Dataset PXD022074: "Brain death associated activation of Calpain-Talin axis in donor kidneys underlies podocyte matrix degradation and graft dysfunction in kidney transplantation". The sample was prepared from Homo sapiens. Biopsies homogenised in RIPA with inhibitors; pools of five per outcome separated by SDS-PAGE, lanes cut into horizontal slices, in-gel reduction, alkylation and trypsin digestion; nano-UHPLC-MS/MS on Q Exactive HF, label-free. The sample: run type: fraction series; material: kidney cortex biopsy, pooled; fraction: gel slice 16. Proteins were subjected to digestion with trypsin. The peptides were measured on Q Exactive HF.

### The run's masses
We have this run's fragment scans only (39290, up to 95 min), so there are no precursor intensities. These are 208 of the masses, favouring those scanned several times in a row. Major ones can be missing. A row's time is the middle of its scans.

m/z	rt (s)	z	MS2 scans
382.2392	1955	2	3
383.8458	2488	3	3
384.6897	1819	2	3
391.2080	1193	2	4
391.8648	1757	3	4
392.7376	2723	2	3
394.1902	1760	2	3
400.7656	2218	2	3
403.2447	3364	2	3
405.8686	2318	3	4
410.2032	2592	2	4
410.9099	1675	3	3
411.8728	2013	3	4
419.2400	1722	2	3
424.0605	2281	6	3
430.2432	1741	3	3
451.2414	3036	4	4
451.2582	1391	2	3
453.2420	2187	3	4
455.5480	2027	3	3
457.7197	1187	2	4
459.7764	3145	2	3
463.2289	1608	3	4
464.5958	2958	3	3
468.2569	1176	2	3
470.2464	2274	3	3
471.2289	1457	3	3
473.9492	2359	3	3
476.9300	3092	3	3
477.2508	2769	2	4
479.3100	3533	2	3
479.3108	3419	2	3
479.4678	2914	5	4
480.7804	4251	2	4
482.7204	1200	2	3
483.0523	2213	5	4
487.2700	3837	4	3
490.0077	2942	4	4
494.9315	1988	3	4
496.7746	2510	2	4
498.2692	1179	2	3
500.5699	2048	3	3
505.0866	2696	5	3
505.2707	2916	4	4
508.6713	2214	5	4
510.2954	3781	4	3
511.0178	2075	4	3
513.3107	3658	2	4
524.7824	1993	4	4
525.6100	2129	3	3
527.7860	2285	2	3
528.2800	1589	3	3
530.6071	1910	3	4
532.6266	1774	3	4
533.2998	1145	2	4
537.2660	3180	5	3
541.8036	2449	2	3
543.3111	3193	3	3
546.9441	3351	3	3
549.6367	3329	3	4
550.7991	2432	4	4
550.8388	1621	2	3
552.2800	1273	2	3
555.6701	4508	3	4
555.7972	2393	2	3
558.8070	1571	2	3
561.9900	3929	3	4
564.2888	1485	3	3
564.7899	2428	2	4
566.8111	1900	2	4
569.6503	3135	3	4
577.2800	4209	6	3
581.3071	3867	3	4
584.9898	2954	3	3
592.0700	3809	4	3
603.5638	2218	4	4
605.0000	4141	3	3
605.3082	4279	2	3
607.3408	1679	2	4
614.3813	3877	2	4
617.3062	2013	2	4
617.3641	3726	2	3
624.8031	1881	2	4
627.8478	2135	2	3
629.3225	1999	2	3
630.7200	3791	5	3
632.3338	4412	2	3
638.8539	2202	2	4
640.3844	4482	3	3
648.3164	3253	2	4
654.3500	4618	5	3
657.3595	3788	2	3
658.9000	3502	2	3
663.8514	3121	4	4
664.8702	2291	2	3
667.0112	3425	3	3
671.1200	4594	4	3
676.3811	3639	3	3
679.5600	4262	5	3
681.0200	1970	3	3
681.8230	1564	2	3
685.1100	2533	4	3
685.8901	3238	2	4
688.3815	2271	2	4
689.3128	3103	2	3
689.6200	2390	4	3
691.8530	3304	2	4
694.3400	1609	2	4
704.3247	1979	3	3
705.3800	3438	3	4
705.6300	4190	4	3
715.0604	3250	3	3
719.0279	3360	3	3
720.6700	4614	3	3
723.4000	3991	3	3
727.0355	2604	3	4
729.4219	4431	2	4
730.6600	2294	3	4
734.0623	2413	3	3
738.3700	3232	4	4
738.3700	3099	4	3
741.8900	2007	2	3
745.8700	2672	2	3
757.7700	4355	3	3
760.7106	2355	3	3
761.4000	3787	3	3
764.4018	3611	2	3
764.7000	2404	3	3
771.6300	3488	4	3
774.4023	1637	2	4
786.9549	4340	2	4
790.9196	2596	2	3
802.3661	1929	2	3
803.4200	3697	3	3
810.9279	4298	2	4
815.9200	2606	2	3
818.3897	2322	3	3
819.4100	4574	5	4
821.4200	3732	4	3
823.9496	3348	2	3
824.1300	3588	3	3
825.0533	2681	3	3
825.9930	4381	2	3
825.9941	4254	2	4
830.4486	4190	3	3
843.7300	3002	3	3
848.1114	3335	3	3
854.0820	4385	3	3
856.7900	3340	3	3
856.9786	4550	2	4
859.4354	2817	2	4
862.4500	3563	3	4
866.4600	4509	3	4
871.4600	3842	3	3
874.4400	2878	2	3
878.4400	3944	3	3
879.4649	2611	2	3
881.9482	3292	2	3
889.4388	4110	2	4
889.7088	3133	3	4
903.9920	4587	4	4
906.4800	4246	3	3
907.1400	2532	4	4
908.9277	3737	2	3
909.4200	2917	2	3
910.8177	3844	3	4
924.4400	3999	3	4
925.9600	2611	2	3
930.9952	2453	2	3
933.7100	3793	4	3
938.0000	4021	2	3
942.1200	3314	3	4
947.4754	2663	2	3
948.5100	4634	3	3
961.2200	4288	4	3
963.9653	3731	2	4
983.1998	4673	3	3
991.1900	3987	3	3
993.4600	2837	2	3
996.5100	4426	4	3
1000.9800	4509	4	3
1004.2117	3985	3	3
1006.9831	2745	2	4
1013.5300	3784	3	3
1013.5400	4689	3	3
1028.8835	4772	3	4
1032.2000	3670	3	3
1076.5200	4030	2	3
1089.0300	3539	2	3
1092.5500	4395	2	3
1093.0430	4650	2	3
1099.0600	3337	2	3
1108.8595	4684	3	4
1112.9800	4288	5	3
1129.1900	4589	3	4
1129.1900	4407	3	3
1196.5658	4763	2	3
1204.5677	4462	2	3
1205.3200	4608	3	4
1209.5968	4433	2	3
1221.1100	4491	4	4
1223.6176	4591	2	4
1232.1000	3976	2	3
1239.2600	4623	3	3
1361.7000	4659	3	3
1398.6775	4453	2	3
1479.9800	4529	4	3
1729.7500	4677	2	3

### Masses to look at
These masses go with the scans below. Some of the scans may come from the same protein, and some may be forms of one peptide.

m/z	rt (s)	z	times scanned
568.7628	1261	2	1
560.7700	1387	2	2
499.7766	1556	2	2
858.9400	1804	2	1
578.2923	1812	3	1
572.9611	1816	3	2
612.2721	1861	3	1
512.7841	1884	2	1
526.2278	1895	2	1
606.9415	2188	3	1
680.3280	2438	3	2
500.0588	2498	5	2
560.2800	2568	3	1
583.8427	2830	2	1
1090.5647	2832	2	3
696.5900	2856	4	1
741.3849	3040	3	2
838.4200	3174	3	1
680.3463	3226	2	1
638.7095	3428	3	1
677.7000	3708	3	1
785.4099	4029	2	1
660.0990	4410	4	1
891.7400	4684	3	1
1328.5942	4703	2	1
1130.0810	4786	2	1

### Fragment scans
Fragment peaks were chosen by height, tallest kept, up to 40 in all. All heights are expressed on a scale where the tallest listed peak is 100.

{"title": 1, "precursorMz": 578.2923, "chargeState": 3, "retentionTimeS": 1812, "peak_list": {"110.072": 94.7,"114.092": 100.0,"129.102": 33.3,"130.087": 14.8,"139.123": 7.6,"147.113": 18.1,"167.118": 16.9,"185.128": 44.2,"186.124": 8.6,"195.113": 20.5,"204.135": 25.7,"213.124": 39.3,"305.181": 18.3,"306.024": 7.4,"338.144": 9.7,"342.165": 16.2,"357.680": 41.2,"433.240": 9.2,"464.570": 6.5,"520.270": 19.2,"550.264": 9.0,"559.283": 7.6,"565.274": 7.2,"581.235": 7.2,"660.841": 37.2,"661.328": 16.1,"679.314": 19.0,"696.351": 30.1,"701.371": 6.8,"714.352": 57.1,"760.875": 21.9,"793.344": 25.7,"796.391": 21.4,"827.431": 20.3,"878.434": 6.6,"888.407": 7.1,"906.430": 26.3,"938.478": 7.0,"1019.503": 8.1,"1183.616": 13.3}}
Best match: [Acetyl]-VAEAHENIIHGSGATGK
Match probability: 85%
Could also be: other (15%)
Interpreted peaks: {"110.072": "H immonium", "114.092": "a1", "129.102": "y1-H2O", "130.087": "y1-NH3", "147.113": "y1", "185.128": "a2", "186.124": "y2-H2O", "195.113": "b2-H2O", "204.135": "y2", "213.124": "b2", "305.181": "y3", "338.144": "internal EAH", "342.165": "b3", "357.680": "y8²⁺", "433.240": "y5", "464.570": "y14³⁺", "520.270": "y6", "550.264": "b5", "559.283": "y7-H2O", "660.841": "y13²⁺", "679.314": "b6", "696.351": "y14²⁺", "714.352": "y8", "760.875": "y15²⁺", "793.344": "b7", "796.391": "y16²⁺", "827.431": "y9", "878.434": "a8", "888.407": "b8-H2O", "906.430": "b8", "1019.503": "b9", "1183.616": "y12"}

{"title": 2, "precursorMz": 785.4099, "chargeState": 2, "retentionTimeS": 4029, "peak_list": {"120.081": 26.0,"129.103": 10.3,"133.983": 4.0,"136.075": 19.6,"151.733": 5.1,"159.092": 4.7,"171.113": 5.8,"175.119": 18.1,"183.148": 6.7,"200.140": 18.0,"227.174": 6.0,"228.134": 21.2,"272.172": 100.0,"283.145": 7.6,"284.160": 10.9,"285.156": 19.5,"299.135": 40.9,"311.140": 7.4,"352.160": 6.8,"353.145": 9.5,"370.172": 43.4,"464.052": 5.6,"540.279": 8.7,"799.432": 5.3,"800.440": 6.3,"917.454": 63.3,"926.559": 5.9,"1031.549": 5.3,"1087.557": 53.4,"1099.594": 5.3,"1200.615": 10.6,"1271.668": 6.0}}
Best match: [Acetyl]-QGAAIGIPYFTAYR
Match probability: 40%
Could also be: other (60%)
Interpreted peaks: {"120.081": "F immonium", "136.075": "Y immonium", "171.113": "internal IG", "175.119": "y1", "283.145": "internal YF-CO", "299.135": "b3", "311.140": "internal YF", "352.160": "b4-H2O", "353.145": "b4-NH3", "370.172": "b4", "540.279": "b6", "917.454": "y7", "1087.557": "y9", "1271.668": "y11"}

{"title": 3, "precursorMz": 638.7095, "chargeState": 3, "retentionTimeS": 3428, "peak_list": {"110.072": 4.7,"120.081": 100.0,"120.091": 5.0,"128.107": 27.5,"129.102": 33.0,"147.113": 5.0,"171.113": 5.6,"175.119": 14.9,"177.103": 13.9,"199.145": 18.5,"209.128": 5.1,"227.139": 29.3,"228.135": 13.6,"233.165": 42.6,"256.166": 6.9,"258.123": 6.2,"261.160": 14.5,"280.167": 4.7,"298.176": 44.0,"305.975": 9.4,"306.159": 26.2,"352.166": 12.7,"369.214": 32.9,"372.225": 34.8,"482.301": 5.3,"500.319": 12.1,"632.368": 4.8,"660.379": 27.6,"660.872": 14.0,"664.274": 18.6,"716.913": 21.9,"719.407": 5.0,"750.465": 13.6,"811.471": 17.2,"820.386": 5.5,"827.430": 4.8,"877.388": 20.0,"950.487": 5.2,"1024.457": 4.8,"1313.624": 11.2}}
Best match: [Acetyl]-LAAAILGGVDQIHIKPGAK
Match probability: 80%
Could also be: other (20%)
Interpreted peaks: {"110.072": "H immonium", "128.107": "a1", "129.102": "y1-H2O", "147.113": "y1", "171.113": "internal LG", "199.145": "a2", "209.128": "b2-H2O", "227.139": "b2", "228.135": "internal LGG", "256.166": "internal AAI", "280.167": "b3-H2O", "298.176": "b3", "369.214": "b4", "372.225": "y4", "482.301": "b5", "500.319": "y5", "660.379": "y13²⁺", "716.913": "y14²⁺", "750.465": "y7", "811.471": "b16-H2O²⁺"}

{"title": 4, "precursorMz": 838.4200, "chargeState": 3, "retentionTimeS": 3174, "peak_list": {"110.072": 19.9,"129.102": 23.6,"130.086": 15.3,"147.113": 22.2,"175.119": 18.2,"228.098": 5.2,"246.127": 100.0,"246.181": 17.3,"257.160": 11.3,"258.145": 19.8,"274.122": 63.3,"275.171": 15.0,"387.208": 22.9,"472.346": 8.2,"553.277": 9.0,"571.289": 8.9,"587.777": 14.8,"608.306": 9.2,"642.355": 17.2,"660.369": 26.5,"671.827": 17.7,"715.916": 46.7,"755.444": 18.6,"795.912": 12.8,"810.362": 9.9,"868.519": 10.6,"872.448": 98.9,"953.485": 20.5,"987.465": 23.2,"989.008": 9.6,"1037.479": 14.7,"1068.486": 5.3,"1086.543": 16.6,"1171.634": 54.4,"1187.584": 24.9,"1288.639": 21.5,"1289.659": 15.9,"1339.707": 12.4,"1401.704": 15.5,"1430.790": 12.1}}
Best match: GRESVLIISTDPAHNISDAFDQK
Match probability: 90%
Could also be: nothing close
Interpreted peaks: {"110.072": "H immonium", "129.102": "y1-H2O", "130.086": "y1-NH3", "147.113": "y1", "257.160": "y2-H2O", "258.145": "y2-NH3", "275.171": "y2", "587.777": "y10²⁺", "608.306": "y5", "642.355": "b6", "671.827": "y12²⁺", "755.444": "b7", "795.912": "b15²⁺", "810.362": "y7", "868.519": "b8", "953.485": "b18²⁺", "989.008": "b19²⁺", "1037.479": "y9", "1171.634": "b11", "1339.707": "b13"}
Further peaks fit a co-eluting peptide: C[Carbamidomethyl]ILTTVDPDTGVIDR, charge 2, m/z 837.92; its peaks: y1 175.119, b2 274.122, b3 387.208, y6 660.369, y8 872.448, y10 1086.543, y11 1187.584, y12 1288.639

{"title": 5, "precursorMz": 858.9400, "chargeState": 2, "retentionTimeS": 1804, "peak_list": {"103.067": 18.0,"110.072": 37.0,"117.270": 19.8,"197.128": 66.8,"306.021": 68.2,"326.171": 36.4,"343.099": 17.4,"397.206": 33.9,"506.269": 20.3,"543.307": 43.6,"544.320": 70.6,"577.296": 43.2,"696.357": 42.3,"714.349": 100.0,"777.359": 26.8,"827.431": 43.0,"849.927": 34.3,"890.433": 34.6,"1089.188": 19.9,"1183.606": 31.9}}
Compared with scan 1, this peptide measures about 15.99 Da lighter. The peaks in common include that scan's y8, y9, y12 and y14²⁺. Moved by the same mass: scan 1's b2 to 197.128, b3 to 326.171, b7 to 777.359, b8 to 890.433.
Best match: [Delta:H(2)C(2)]-VAEAHENIIHGSGATGK
Match probability: 85%
Could also be: other (15%)
Interpreted peaks: {"110.072": "H immonium", "197.128": "b2", "326.171": "b3", "397.206": "b4", "577.296": "y7", "696.357": "y14²⁺", "714.349": "y8", "777.359": "b7", "827.431": "y9", "849.927": "precursor-H2O²⁺", "890.433": "b8", "1183.606": "y12"}

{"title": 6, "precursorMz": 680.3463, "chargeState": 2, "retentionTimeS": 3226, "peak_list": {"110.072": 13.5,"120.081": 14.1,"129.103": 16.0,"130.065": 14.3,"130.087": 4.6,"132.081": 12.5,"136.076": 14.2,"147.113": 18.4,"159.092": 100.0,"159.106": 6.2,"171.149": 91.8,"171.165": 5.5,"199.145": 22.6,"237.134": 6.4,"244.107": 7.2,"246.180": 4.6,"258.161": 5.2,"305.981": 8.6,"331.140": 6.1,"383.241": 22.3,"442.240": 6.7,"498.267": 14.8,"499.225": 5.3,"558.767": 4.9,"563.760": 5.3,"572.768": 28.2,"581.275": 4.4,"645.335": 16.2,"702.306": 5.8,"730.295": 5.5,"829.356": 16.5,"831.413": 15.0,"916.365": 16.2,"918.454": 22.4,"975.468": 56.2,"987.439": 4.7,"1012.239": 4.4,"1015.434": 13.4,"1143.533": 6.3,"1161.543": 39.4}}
Best match: VVWGSWFDHVK
Match probability: 99%
Could also be: nothing close
Interpreted peaks: {"110.072": "H immonium", "120.081": "F immonium", "129.103": "y1-H2O", "130.087": "y1-NH3", "147.113": "y1", "159.092": "W immonium", "171.149": "a2", "199.145": "b2", "237.134": "internal HV", "244.107": "internal WG", "246.180": "y2", "331.140": "internal WGS", "383.241": "y3", "442.240": "b4", "498.267": "y4", "572.768": "y9-NH3²⁺", "581.275": "y9²⁺", "645.335": "y5", "831.413": "y6", "918.454": "y7", "975.468": "y8", "1143.533": "y9-H2O", "1161.543": "y9"}

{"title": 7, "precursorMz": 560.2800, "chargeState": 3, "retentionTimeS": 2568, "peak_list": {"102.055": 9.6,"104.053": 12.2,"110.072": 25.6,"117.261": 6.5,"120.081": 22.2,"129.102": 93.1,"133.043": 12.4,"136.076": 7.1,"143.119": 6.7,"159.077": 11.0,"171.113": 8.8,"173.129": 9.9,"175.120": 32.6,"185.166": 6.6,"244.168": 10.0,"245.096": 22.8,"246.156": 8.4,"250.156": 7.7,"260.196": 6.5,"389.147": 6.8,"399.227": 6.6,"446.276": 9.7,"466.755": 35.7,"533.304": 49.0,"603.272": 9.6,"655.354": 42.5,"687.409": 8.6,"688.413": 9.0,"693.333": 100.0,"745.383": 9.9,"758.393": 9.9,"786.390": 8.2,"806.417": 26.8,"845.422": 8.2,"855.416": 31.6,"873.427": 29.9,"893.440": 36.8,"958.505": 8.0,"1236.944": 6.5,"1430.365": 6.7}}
Best match: ADRLAQMSIC[Carbamidomethyl]SSLAR
Match probability: 90%
Could also be: nothing close
Interpreted peaks: {"104.053": "M immonium", "133.043": "C(cam) immonium", "159.077": "a2", "175.120": "y1", "246.156": "y2", "446.276": "y4", "533.304": "y5", "655.354": "b6", "693.333": "y6", "758.393": "a7", "786.390": "b7", "806.417": "y7", "855.416": "b8-H2O", "873.427": "b8", "893.440": "y8"}

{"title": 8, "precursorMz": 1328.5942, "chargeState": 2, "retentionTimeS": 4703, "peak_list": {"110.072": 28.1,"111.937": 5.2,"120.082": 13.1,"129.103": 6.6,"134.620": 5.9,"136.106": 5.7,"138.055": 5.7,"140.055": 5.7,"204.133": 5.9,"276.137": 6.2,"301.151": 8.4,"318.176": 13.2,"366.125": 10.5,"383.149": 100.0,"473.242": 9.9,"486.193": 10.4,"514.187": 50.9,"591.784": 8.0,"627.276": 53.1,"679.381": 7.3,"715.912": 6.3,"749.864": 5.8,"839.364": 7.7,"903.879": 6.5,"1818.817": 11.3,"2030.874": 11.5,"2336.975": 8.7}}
Best match: MNHMLPDPGTWEEYFETFINGK
Match probability: 90%
Could also be: nothing close
Interpreted peaks: {"110.072": "H immonium", "120.082": "F immonium", "129.103": "y1-H2O", "204.133": "y2", "301.151": "y3-NH3", "318.176": "y3", "366.125": "b3-NH3", "383.149": "b3", "486.193": "a4", "514.187": "b4", "627.276": "b5", "679.381": "y6", "839.364": "b7"}

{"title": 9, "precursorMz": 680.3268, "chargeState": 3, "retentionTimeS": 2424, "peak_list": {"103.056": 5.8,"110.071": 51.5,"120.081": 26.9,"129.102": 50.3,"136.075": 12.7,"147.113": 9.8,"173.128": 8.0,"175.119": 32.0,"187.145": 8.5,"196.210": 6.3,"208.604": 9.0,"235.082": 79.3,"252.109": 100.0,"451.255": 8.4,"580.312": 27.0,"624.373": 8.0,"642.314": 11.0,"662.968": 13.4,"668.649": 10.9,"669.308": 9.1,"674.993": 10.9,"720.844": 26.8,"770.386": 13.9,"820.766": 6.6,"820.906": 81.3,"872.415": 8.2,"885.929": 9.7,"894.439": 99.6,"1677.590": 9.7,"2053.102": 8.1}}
Best match: NHFTVAQNERFDEIYR
Match probability: 90%
Could also be: nothing close
Interpreted peaks: {"110.071": "H immonium", "120.081": "F immonium", "136.075": "Y immonium", "175.119": "y1", "235.082": "b2-NH3", "252.109": "b2", "580.312": "y4", "642.314": "y15³⁺", "720.844": "y11²⁺", "770.386": "y12²⁺", "820.906": "y13²⁺", "885.929": "y14-NH3²⁺", "894.439": "y14²⁺"}

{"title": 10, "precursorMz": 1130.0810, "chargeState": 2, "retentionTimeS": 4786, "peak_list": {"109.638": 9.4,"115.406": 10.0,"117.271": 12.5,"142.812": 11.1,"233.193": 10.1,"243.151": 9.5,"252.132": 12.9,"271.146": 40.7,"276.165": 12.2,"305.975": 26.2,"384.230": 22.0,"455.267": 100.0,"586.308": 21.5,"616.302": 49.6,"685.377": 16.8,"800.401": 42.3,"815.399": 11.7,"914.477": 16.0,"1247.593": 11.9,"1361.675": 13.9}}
Best match: [Delta:H(2)C(2)]-MLIAMVDVIFADVAQPDQTR
Match probability: 90%
Could also be: nothing close
Interpreted peaks: {"243.151": "a2", "271.146": "b2", "276.165": "y2", "384.230": "b3", "455.267": "b4", "586.308": "b5", "616.302": "y5", "685.377": "b6", "800.401": "b7", "815.399": "y7", "914.477": "y8", "1247.593": "y11"}

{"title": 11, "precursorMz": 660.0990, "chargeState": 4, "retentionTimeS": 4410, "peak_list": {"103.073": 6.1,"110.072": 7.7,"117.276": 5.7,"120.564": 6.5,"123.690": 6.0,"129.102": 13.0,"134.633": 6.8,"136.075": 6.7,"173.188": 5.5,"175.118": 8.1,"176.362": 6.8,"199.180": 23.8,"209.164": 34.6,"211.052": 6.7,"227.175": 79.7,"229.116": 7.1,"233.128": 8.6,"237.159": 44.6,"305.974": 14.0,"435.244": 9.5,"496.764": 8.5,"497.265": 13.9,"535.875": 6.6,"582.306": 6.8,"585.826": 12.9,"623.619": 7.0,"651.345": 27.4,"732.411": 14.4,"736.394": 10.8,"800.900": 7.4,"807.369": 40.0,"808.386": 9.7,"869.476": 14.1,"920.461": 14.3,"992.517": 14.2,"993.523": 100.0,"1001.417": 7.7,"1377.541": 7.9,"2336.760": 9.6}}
Best match: unidentified

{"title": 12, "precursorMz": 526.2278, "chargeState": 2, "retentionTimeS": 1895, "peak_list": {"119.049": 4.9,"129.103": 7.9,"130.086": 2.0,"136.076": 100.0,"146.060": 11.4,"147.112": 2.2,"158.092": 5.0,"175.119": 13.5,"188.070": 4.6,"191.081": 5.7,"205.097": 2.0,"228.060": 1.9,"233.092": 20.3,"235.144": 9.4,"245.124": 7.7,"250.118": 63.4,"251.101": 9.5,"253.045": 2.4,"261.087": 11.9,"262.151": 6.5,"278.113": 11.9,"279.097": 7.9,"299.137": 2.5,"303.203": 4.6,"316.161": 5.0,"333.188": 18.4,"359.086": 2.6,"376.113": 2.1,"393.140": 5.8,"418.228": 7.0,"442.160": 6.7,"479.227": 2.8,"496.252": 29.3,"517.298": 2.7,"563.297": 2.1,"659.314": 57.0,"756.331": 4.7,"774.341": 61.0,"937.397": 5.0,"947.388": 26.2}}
Best match: NYDYYASR
Match probability: 99%
Could also be: nothing close
Interpreted peaks: {"136.076": "Y immonium", "158.092": "y1-NH3", "175.119": "y1", "245.124": "y2-NH3", "250.118": "a2", "251.101": "internal YD-CO", "261.087": "b2-NH3", "262.151": "y2", "278.113": "b2", "279.097": "internal YD", "316.161": "y3-NH3", "333.188": "y3", "376.113": "b3-NH3", "393.140": "b3", "442.160": "internal YDY", "479.227": "y4-NH3", "496.252": "y4", "659.314": "y5", "756.331": "y6-H2O", "774.341": "y6", "937.397": "y7"}

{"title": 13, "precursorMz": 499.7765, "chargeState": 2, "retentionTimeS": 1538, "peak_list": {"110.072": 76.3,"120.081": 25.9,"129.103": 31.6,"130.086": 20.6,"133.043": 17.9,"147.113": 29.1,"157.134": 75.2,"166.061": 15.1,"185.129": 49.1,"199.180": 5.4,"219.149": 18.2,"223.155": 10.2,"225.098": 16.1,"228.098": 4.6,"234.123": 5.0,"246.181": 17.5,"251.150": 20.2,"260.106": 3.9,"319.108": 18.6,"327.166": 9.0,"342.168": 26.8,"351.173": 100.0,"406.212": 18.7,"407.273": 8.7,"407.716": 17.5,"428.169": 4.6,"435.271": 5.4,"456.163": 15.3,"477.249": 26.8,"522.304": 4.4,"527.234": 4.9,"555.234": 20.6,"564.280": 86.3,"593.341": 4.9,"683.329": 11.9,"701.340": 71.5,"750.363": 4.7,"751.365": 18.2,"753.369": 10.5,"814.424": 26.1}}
Best match: ALIHSAC[Carbamidomethyl]VK
Match probability: 99%
Could also be: nothing close
Interpreted peaks: {"110.072": "H immonium", "129.103": "y1-H2O", "130.086": "y1-NH3", "133.043": "C(cam) immonium", "147.113": "y1", "157.134": "a2", "185.129": "b2", "223.155": "internal IH-CO", "225.098": "internal HS", "246.181": "y2", "251.150": "internal IH", "260.106": "internal C[Carbamidomethyl]V", "319.108": "internal SAC[Carbamidomethyl]", "342.168": "y6-H2O²⁺", "351.173": "y6²⁺", "406.212": "y3", "407.273": "a4", "407.716": "y7²⁺", "435.271": "b4", "456.163": "internal HSAC[Carbamidomethyl]", "477.249": "y4", "522.304": "b5", "564.280": "y5", "593.341": "b6", "683.329": "y6-H2O", "701.340": "y6", "753.369": "b7", "814.424": "y7"}

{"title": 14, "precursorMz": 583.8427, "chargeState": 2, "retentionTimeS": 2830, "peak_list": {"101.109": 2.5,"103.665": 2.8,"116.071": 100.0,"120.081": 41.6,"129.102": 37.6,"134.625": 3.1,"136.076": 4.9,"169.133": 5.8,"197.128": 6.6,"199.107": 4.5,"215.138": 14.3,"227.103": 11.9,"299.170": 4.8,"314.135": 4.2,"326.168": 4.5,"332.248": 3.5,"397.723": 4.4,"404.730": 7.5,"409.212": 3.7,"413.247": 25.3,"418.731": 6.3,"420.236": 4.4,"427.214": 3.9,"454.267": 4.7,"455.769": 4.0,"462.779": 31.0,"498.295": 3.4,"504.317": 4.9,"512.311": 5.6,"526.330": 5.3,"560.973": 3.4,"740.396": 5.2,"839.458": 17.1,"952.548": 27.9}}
Best match: VPESIKNALVP
Match probability: 99%
Could also be: nothing close
Interpreted peaks: {"101.109": "K immonium", "116.071": "y1", "169.133": "a2", "197.128": "b2", "199.107": "internal PE-CO", "215.138": "y2", "227.103": "internal PE", "299.170": "internal NAL", "314.135": "internal PES", "326.168": "b3", "420.236": "b8²⁺", "839.458": "b8", "952.548": "b9"}

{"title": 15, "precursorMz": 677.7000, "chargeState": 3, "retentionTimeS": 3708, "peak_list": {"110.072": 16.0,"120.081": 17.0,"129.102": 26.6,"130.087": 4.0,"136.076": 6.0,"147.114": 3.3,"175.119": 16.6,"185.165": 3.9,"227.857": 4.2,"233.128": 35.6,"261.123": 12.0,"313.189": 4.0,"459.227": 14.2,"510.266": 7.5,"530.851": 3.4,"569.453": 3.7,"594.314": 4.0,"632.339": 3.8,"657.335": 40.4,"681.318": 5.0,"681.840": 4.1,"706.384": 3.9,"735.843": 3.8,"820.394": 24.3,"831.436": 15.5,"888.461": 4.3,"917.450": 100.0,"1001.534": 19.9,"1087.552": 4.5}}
Best match: LDFKQGAAIGIPYFTAYR
Match probability: 90%
Could also be: nothing close
Interpreted peaks: {"120.081": "F immonium", "136.076": "Y immonium", "175.119": "y1", "233.128": "internal PY-CO", "261.123": "internal PY", "313.189": "internal GAAI", "459.227": "y7²⁺", "510.266": "y4", "632.339": "b5", "657.335": "y5", "820.394": "y6", "831.436": "b8", "917.450": "y7", "1001.534": "b10", "1087.552": "y9"}

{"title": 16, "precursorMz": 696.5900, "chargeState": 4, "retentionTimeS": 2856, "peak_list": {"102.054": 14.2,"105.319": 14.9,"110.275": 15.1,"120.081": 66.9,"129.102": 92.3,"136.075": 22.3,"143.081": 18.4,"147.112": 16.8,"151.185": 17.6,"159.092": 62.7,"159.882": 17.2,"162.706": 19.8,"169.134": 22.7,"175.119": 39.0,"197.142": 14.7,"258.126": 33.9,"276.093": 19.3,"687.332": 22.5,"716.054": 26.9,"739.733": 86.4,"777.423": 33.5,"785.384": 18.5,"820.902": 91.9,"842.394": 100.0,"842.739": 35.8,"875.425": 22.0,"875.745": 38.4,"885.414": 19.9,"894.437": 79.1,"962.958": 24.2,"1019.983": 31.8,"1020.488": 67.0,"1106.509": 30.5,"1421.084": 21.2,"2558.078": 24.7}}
Best match: GTVGDWKNHFTVAQNERFDEIYR at M+1
Match probability: 85%
Could also be: other (15%)
Interpreted peaks: {"102.054": "E immonium", "120.081": "F immonium", "136.075": "Y immonium", "159.092": "W immonium", "175.119": "y1", "820.902": "y13²⁺", "842.394": "y6", "875.425": "y21³⁺", "894.437": "y14²⁺", "962.958": "y15²⁺", "1019.983": "y16²⁺", "1020.488": "y16²⁺ iso1"}

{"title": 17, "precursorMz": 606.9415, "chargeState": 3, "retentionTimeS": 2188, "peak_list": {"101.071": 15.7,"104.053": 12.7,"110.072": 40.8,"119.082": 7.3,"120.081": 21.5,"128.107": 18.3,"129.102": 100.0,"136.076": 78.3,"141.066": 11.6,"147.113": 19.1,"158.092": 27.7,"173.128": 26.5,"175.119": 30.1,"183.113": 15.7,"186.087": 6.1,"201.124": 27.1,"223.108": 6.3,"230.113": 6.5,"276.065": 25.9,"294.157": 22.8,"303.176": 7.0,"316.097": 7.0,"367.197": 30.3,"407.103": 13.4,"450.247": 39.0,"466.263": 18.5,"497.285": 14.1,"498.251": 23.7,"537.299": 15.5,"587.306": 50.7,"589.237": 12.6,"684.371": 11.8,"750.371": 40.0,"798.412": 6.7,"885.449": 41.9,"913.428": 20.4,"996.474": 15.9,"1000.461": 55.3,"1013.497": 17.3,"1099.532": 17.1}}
Best match: NAKDC[Carbamidomethyl]MVSYYHFQR
Match probability: 99%
Could also be: nothing close
Interpreted peaks: {"101.071": "Q immonium", "104.053": "M immonium", "110.072": "H immonium", "120.081": "F immonium", "136.076": "Y immonium", "158.092": "a2", "175.119": "y1", "186.087": "b2", "276.065": "internal DC[Carbamidomethyl]", "294.157": "y4²⁺", "303.176": "y2", "407.103": "internal DC[Carbamidomethyl]M", "450.247": "y3", "587.306": "y4", "589.237": "b5", "750.371": "y5", "913.428": "y6", "1000.461": "y7", "1099.532": "y8"}
Further peaks fit a co-eluting peptide: VTQSNFAVGYK, charge 2, m/z 607.31; its peaks: y1 147.113, b2 201.124, y3 367.197, y4 466.263, y5 537.299, y6 684.371, y7 798.412, y8 885.449, y9 1013.497

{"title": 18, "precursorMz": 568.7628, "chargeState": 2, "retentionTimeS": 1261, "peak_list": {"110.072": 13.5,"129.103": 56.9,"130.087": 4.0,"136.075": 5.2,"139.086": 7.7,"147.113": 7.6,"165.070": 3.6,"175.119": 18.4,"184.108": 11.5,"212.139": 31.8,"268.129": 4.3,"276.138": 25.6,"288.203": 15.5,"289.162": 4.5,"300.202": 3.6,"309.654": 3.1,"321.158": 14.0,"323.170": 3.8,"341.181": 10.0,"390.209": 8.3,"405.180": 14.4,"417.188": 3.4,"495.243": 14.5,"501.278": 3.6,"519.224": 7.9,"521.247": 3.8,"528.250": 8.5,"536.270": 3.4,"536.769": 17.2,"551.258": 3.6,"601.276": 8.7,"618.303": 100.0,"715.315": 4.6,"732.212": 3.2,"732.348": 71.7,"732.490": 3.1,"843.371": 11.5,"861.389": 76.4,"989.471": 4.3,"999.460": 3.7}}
Best match: M[Oxidation]KENPMTNR
Match probability: 99%
Could also be: nothing close
Interpreted peaks: {"175.119": "y1", "212.139": "b2-CH4SO", "276.138": "b2", "289.162": "y2", "309.654": "y5²⁺", "341.181": "b3-CH4SO", "390.209": "y3", "405.180": "b3", "495.243": "y8²⁺", "519.224": "b4", "521.247": "y4", "601.276": "y5-NH3", "618.303": "y5", "715.315": "y6-NH3", "732.348": "y6", "843.371": "y7-H2O", "861.389": "y7"}

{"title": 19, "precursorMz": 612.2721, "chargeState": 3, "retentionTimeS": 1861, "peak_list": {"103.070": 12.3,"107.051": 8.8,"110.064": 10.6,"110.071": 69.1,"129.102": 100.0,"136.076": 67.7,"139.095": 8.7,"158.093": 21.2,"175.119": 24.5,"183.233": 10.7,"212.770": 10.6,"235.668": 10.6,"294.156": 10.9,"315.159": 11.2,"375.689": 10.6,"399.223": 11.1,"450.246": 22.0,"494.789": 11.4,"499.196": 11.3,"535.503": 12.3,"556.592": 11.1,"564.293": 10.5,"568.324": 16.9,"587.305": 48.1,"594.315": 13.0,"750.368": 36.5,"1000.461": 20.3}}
Against scan 17, this peptide measures about 15.99 Da heavier. Shared peaks include that scan's y1, y3, y4, y4²⁺, y5 and y7.
Best match: NAKDC[Carbamidomethyl]M[Oxidation]VSYYHFQR
Match probability: 90%
Could also be: nothing close
Interpreted peaks: {"110.071": "H immonium", "136.076": "Y immonium", "158.093": "a2", "175.119": "y1", "294.156": "y4²⁺", "375.689": "y5²⁺", "450.246": "y3", "587.305": "y4", "750.368": "y5", "1000.461": "y7"}

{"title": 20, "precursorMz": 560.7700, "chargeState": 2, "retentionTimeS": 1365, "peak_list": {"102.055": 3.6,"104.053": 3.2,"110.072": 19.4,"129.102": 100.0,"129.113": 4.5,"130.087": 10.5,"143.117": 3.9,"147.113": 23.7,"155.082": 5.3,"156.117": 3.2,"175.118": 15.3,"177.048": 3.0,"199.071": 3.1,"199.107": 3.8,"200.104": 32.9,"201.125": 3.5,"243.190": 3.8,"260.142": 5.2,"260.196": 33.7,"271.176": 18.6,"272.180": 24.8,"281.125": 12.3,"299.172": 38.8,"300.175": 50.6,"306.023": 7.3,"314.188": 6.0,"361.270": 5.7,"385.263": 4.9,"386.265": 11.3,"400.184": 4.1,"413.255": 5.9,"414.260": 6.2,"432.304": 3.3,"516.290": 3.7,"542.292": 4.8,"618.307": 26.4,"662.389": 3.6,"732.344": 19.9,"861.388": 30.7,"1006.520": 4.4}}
Against scan 18, this peptide measures about 15.99 Da lighter. Shared peaks include that scan's y1, y5, y6 and y7.
Best match: MKENPMTNR
Match probability: 90%
Could also be: nothing close
Interpreted peaks: {"102.055": "E immonium", "104.053": "M immonium", "129.113": "R immonium", "175.118": "y1", "260.142": "b2", "618.307": "y5", "732.344": "y6", "861.388": "y7"}

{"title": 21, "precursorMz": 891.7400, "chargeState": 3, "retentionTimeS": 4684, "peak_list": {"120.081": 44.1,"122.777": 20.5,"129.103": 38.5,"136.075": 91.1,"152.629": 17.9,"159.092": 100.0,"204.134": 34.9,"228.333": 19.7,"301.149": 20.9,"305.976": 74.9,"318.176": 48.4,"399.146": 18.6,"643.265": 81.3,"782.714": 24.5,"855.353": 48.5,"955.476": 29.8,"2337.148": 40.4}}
Best match: M[Oxidation]NHMLPDPGTWEEYFETFINGK at M+1
Match probability: 80%
Could also be: MNHM[Oxidation]LPDPGTWEEYFETFINGK at M+1 (10%)
Same sequence; the site is what is uncertain.
Interpreted peaks (first sequence): {"120.081": "F immonium", "129.103": "y1-H2O", "136.075": "Y immonium", "159.092": "W immonium", "204.134": "y2", "301.149": "y3-NH3", "318.176": "y3", "399.146": "b3", "643.265": "b5", "855.353": "b7", "955.476": "y8"}

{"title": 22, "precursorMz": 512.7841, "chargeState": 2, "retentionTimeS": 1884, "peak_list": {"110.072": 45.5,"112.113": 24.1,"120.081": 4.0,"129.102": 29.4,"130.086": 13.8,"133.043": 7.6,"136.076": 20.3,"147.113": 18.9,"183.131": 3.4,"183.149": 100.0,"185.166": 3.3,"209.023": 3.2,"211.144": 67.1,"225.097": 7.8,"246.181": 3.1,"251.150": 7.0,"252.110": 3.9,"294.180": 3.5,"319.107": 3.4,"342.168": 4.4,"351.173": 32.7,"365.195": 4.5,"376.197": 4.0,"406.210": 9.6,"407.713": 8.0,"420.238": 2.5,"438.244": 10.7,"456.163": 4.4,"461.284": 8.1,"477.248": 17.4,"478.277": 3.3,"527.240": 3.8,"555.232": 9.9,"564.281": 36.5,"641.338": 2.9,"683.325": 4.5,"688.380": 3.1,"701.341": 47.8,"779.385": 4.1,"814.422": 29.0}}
Against scan 13, this peptide measures about 26.02 Da heavier. The peaks in common include that scan's y2, y3, y4, y5, y6, y6²⁺, y7 and y7²⁺. Moved by the same mass: scan 13's b2 to 211.144, b4 to 461.284, b7 to 779.385.
Best match: [Delta:H(2)C(2)]-ALIHSAC[Carbamidomethyl]VK
Match probability: 85%
Could also be: other (15%)
Interpreted peaks: {"110.072": "H immonium", "129.102": "y1-H2O", "130.086": "y1-NH3", "133.043": "C(cam) immonium", "147.113": "y1", "183.149": "a2", "211.144": "b2", "225.097": "internal HS", "246.181": "y2", "251.150": "internal IH", "319.107": "internal SAC[Carbamidomethyl]", "342.168": "y6-H2O²⁺", "351.173": "y6²⁺", "406.210": "y3", "407.713": "y7²⁺", "456.163": "internal HSAC[Carbamidomethyl]", "461.284": "b4", "477.248": "y4", "564.281": "y5", "683.325": "y6-H2O", "701.341": "y6", "779.385": "b7", "814.422": "y7"}

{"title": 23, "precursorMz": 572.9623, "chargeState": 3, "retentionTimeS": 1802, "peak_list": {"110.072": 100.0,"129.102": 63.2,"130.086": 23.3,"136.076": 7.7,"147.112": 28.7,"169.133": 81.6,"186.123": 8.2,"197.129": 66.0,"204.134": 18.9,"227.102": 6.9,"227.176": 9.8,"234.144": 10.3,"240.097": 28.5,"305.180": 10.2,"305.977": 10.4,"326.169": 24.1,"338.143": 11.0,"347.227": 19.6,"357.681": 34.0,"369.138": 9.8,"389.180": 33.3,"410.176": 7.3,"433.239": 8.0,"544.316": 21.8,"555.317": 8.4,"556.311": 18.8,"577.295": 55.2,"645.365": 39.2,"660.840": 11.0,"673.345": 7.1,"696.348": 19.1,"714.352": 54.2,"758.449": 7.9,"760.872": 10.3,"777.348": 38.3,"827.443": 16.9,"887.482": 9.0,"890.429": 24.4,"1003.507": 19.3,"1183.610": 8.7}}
The same neutral mass as scan 5, at another charge and at about the same time. Shared peaks include scan 5's b3, b7, b8, y7, y8, y9, y12 and y14²⁺.
Best match: [Delta:H(2)C(2)]-VAEAHENIIHGSGATGK
Match probability: 85%
Could also be: other (15%)
Interpreted peaks: {"110.072": "H immonium", "129.102": "y1-H2O", "130.086": "y1-NH3", "147.112": "y1", "169.133": "a2", "186.123": "y2-H2O", "197.129": "b2", "204.134": "y2", "227.176": "internal II", "305.180": "y3", "326.169": "b3", "338.143": "internal EAH", "357.681": "y8²⁺", "389.180": "b7²⁺", "433.239": "y5", "577.295": "y7", "660.840": "y13²⁺", "696.348": "y14²⁺", "714.352": "y8", "760.872": "y15²⁺", "777.348": "b7", "827.443": "y9", "890.429": "b8", "1003.507": "b9", "1183.610": "y12"}

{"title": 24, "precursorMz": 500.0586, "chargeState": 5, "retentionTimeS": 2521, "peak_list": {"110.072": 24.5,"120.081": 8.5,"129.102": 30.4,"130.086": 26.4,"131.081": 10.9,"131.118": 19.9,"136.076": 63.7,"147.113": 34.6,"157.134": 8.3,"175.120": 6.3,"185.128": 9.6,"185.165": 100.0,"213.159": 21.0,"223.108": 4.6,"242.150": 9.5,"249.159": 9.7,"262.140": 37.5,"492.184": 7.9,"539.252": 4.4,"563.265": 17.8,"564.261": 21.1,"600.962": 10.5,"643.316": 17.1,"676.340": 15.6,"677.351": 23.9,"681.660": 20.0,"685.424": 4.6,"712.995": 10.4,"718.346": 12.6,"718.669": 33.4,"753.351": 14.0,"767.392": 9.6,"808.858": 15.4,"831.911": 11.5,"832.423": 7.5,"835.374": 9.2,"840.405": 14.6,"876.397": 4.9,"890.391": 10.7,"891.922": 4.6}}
Best match: IVLQN[Deamidated]GAHEVFNHREVNYIDK
Match probability: 75%
Could also be: IVLQNGAHEVFNHREVNYIDK at M+1 (5%); other (20%)
Deamidation and a 13C precursor both add about 1 Da.
Interpreted peaks (first sequence): {"110.072": "H immonium", "120.081": "F immonium", "129.102": "y1-H2O", "130.086": "y1-NH3", "136.076": "Y immonium", "147.113": "y1", "185.165": "a2", "213.159": "b2", "242.150": "internal LQ", "262.140": "y2", "643.316": "y16³⁺", "681.660": "y17³⁺", "767.392": "y12²⁺", "831.911": "y13²⁺", "891.922": "y14-NH3²⁺"}

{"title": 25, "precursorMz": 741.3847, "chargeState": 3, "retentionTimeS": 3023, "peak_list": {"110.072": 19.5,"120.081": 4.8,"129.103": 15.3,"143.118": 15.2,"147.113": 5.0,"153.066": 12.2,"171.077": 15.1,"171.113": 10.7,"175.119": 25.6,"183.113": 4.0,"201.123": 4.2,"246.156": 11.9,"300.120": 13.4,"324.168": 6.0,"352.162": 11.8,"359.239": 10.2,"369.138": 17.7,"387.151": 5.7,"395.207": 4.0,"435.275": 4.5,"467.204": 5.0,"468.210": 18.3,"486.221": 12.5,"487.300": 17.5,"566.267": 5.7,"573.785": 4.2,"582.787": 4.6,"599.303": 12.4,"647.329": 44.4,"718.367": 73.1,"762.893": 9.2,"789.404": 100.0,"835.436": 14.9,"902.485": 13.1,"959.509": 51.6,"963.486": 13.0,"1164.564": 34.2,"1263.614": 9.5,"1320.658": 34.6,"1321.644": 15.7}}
Best match: [Acetyl]-AGESVLVHGASGGVGLAAC[Carbamidomethyl]QIAR
Match probability: 90%
Could also be: nothing close
Interpreted peaks: {"110.072": "H immonium", "143.118": "internal GL-CO", "153.066": "b2-H2O", "171.077": "b2", "171.113": "internal GL", "175.119": "y1", "246.156": "y2", "300.120": "b3", "324.168": "y5²⁺", "359.239": "y3", "369.138": "b4-H2O", "387.151": "b4", "395.207": "y7²⁺", "468.210": "b5-H2O", "486.221": "b5", "487.300": "y4", "573.785": "b13-H2O²⁺", "582.787": "b13²⁺", "599.303": "b6", "647.329": "y5", "718.367": "y6", "762.893": "y16²⁺", "789.404": "y7", "835.436": "b8", "902.485": "y8", "959.509": "y9", "963.486": "b10", "1164.564": "b13", "1320.658": "b15"}

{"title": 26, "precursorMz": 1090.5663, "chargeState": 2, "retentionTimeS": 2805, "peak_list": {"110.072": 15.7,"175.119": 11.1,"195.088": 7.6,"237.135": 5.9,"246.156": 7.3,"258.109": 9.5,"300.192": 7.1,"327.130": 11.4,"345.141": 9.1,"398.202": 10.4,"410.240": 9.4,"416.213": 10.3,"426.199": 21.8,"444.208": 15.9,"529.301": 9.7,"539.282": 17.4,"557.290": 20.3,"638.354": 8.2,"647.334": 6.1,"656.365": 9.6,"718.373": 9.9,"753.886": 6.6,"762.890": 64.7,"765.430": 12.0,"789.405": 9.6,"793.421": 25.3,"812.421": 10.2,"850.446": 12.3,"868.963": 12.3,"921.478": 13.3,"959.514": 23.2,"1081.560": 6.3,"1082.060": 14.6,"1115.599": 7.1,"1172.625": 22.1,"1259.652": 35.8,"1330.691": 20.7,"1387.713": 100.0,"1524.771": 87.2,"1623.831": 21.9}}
Compared with scan 25, the neutral mass is about 42.01 Da lighter. Recurring here: scan 25's y1, y2, y5, y6, y7, y9 and y16²⁺. Moved by the same mass: scan 25's b3 to 258.109, b4 to 345.141, b5 to 444.208, b6 to 557.290, b8 to 793.421.
Best match: AGESVLVHGASGGVGLAAC[Carbamidomethyl]QIAR
Match probability: 99%
Could also be: nothing close
Interpreted peaks: {"110.072": "H immonium", "175.119": "y1", "195.088": "internal HG", "237.135": "internal VH", "246.156": "y2", "258.109": "b3", "300.192": "internal SVL", "327.130": "b4-H2O", "345.141": "b4", "416.213": "a5", "426.199": "b5-H2O", "444.208": "b5", "529.301": "a6", "539.282": "b6-H2O", "557.290": "b6", "638.354": "b7-H2O", "647.334": "y5", "656.365": "b7", "718.373": "y6", "753.886": "y16-H2O²⁺", "762.890": "y16²⁺", "765.430": "a8", "789.405": "y7", "793.421": "b8", "812.421": "y17²⁺", "850.446": "b9", "868.963": "y18²⁺", "921.478": "b10", "959.514": "y9", "1081.560": "precursor-H2O²⁺", "1082.060": "precursor-NH3²⁺", "1115.599": "y11", "1172.625": "y12", "1259.652": "y13", "1330.691": "y14", "1387.713": "y15", "1524.771": "y16", "1623.831": "y17"}

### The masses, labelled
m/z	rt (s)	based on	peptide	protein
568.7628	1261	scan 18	M[Oxidation]KENPMTNR	SULT1C2
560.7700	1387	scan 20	MKENPMTNR	SULT1C2
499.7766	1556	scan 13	ALIHSAC[Carbamidomethyl]VK	CRYZ
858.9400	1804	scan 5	[Delta:H(2)C(2)]-VAEAHENIIHGSGATGK	CRYZ
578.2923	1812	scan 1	[Acetyl]-VAEAHENIIHGSGATGK	CRYZ
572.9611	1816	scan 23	[Delta:H(2)C(2)]-VAEAHENIIHGSGATGK	CRYZ
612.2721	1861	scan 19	NAKDC[Carbamidomethyl]M[Oxidation]VSYYHFQR	SULT1C2
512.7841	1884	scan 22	[Delta:H(2)C(2)]-ALIHSAC[Carbamidomethyl]VK	CRYZ
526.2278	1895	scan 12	NYDYYASR	BPNT1
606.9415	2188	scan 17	NAKDC[Carbamidomethyl]MVSYYHFQR	SULT1C2
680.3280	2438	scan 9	NHFTVAQNERFDEIYR	SULT1C2
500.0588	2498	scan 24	IVLQN[Deamidated]GAHEVFNHREVNYIDK (uncertain)	CRYZ
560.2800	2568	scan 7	ADRLAQMSIC[Carbamidomethyl]SSLAR	BPNT1
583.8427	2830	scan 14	VPESIKNALVP	BPNT1
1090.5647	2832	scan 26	AGESVLVHGASGGVGLAAC[Carbamidomethyl]QIAR	CRYZ
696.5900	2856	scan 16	GTVGDWKNHFTVAQNERFDEIYR at M+1	SULT1C2
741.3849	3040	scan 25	[Acetyl]-AGESVLVHGASGGVGLAAC[Carbamidomethyl]QIAR	CRYZ
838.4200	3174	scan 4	GRESVLIISTDPAHNISDAFDQK	GET3
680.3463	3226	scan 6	VVWGSWFDHVK	SULT1C2
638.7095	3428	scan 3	[Acetyl]-LAAAILGGVDQIHIKPGAK (uncertain)	FBL, if the peptide is right
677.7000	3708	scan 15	LDFKQGAAIGIPYFTAYR	CRYZ
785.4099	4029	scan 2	[Acetyl]-QGAAIGIPYFTAYR (only a guess)	CRYZ, if the peptide is right
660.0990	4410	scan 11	unassigned	-
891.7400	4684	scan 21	M[Oxidation]NHMLPDPGTWEEYFETFINGK at M+1 (site uncertain)	SULT1C2
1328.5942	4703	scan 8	MNHMLPDPGTWEEYFETFINGK	SULT1C2
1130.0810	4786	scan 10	[Delta:H(2)C(2)]-MLIAMVDVIFADVAQPDQTR	FBL

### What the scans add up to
- Scans 1, 5, 13, 15, 22, 23, 24, 25 and 26: 5 peptides of Quinone oxidoreductase (CRYZ, Q08257). These scans cover residues 121-170, 188-208 and 308-324 of its 329 residues. Scan 2 may belong here too.
- Scans 6, 8, 9, 16, 17, 18, 19, 20 and 21: 6 peptides of Sulfotransferase 1C2 (SULT1C2, O00338). These scans cover residues 132-178, 233-241 and 260-282 of its 296 residues.
- Scans 7, 12 and 14: 3 peptides of 3'(2'),5'-bisphosphate nucleotidase 1 (BPNT1, O95861). These scans cover residues 50-64 and 290-308 of its 308 residues.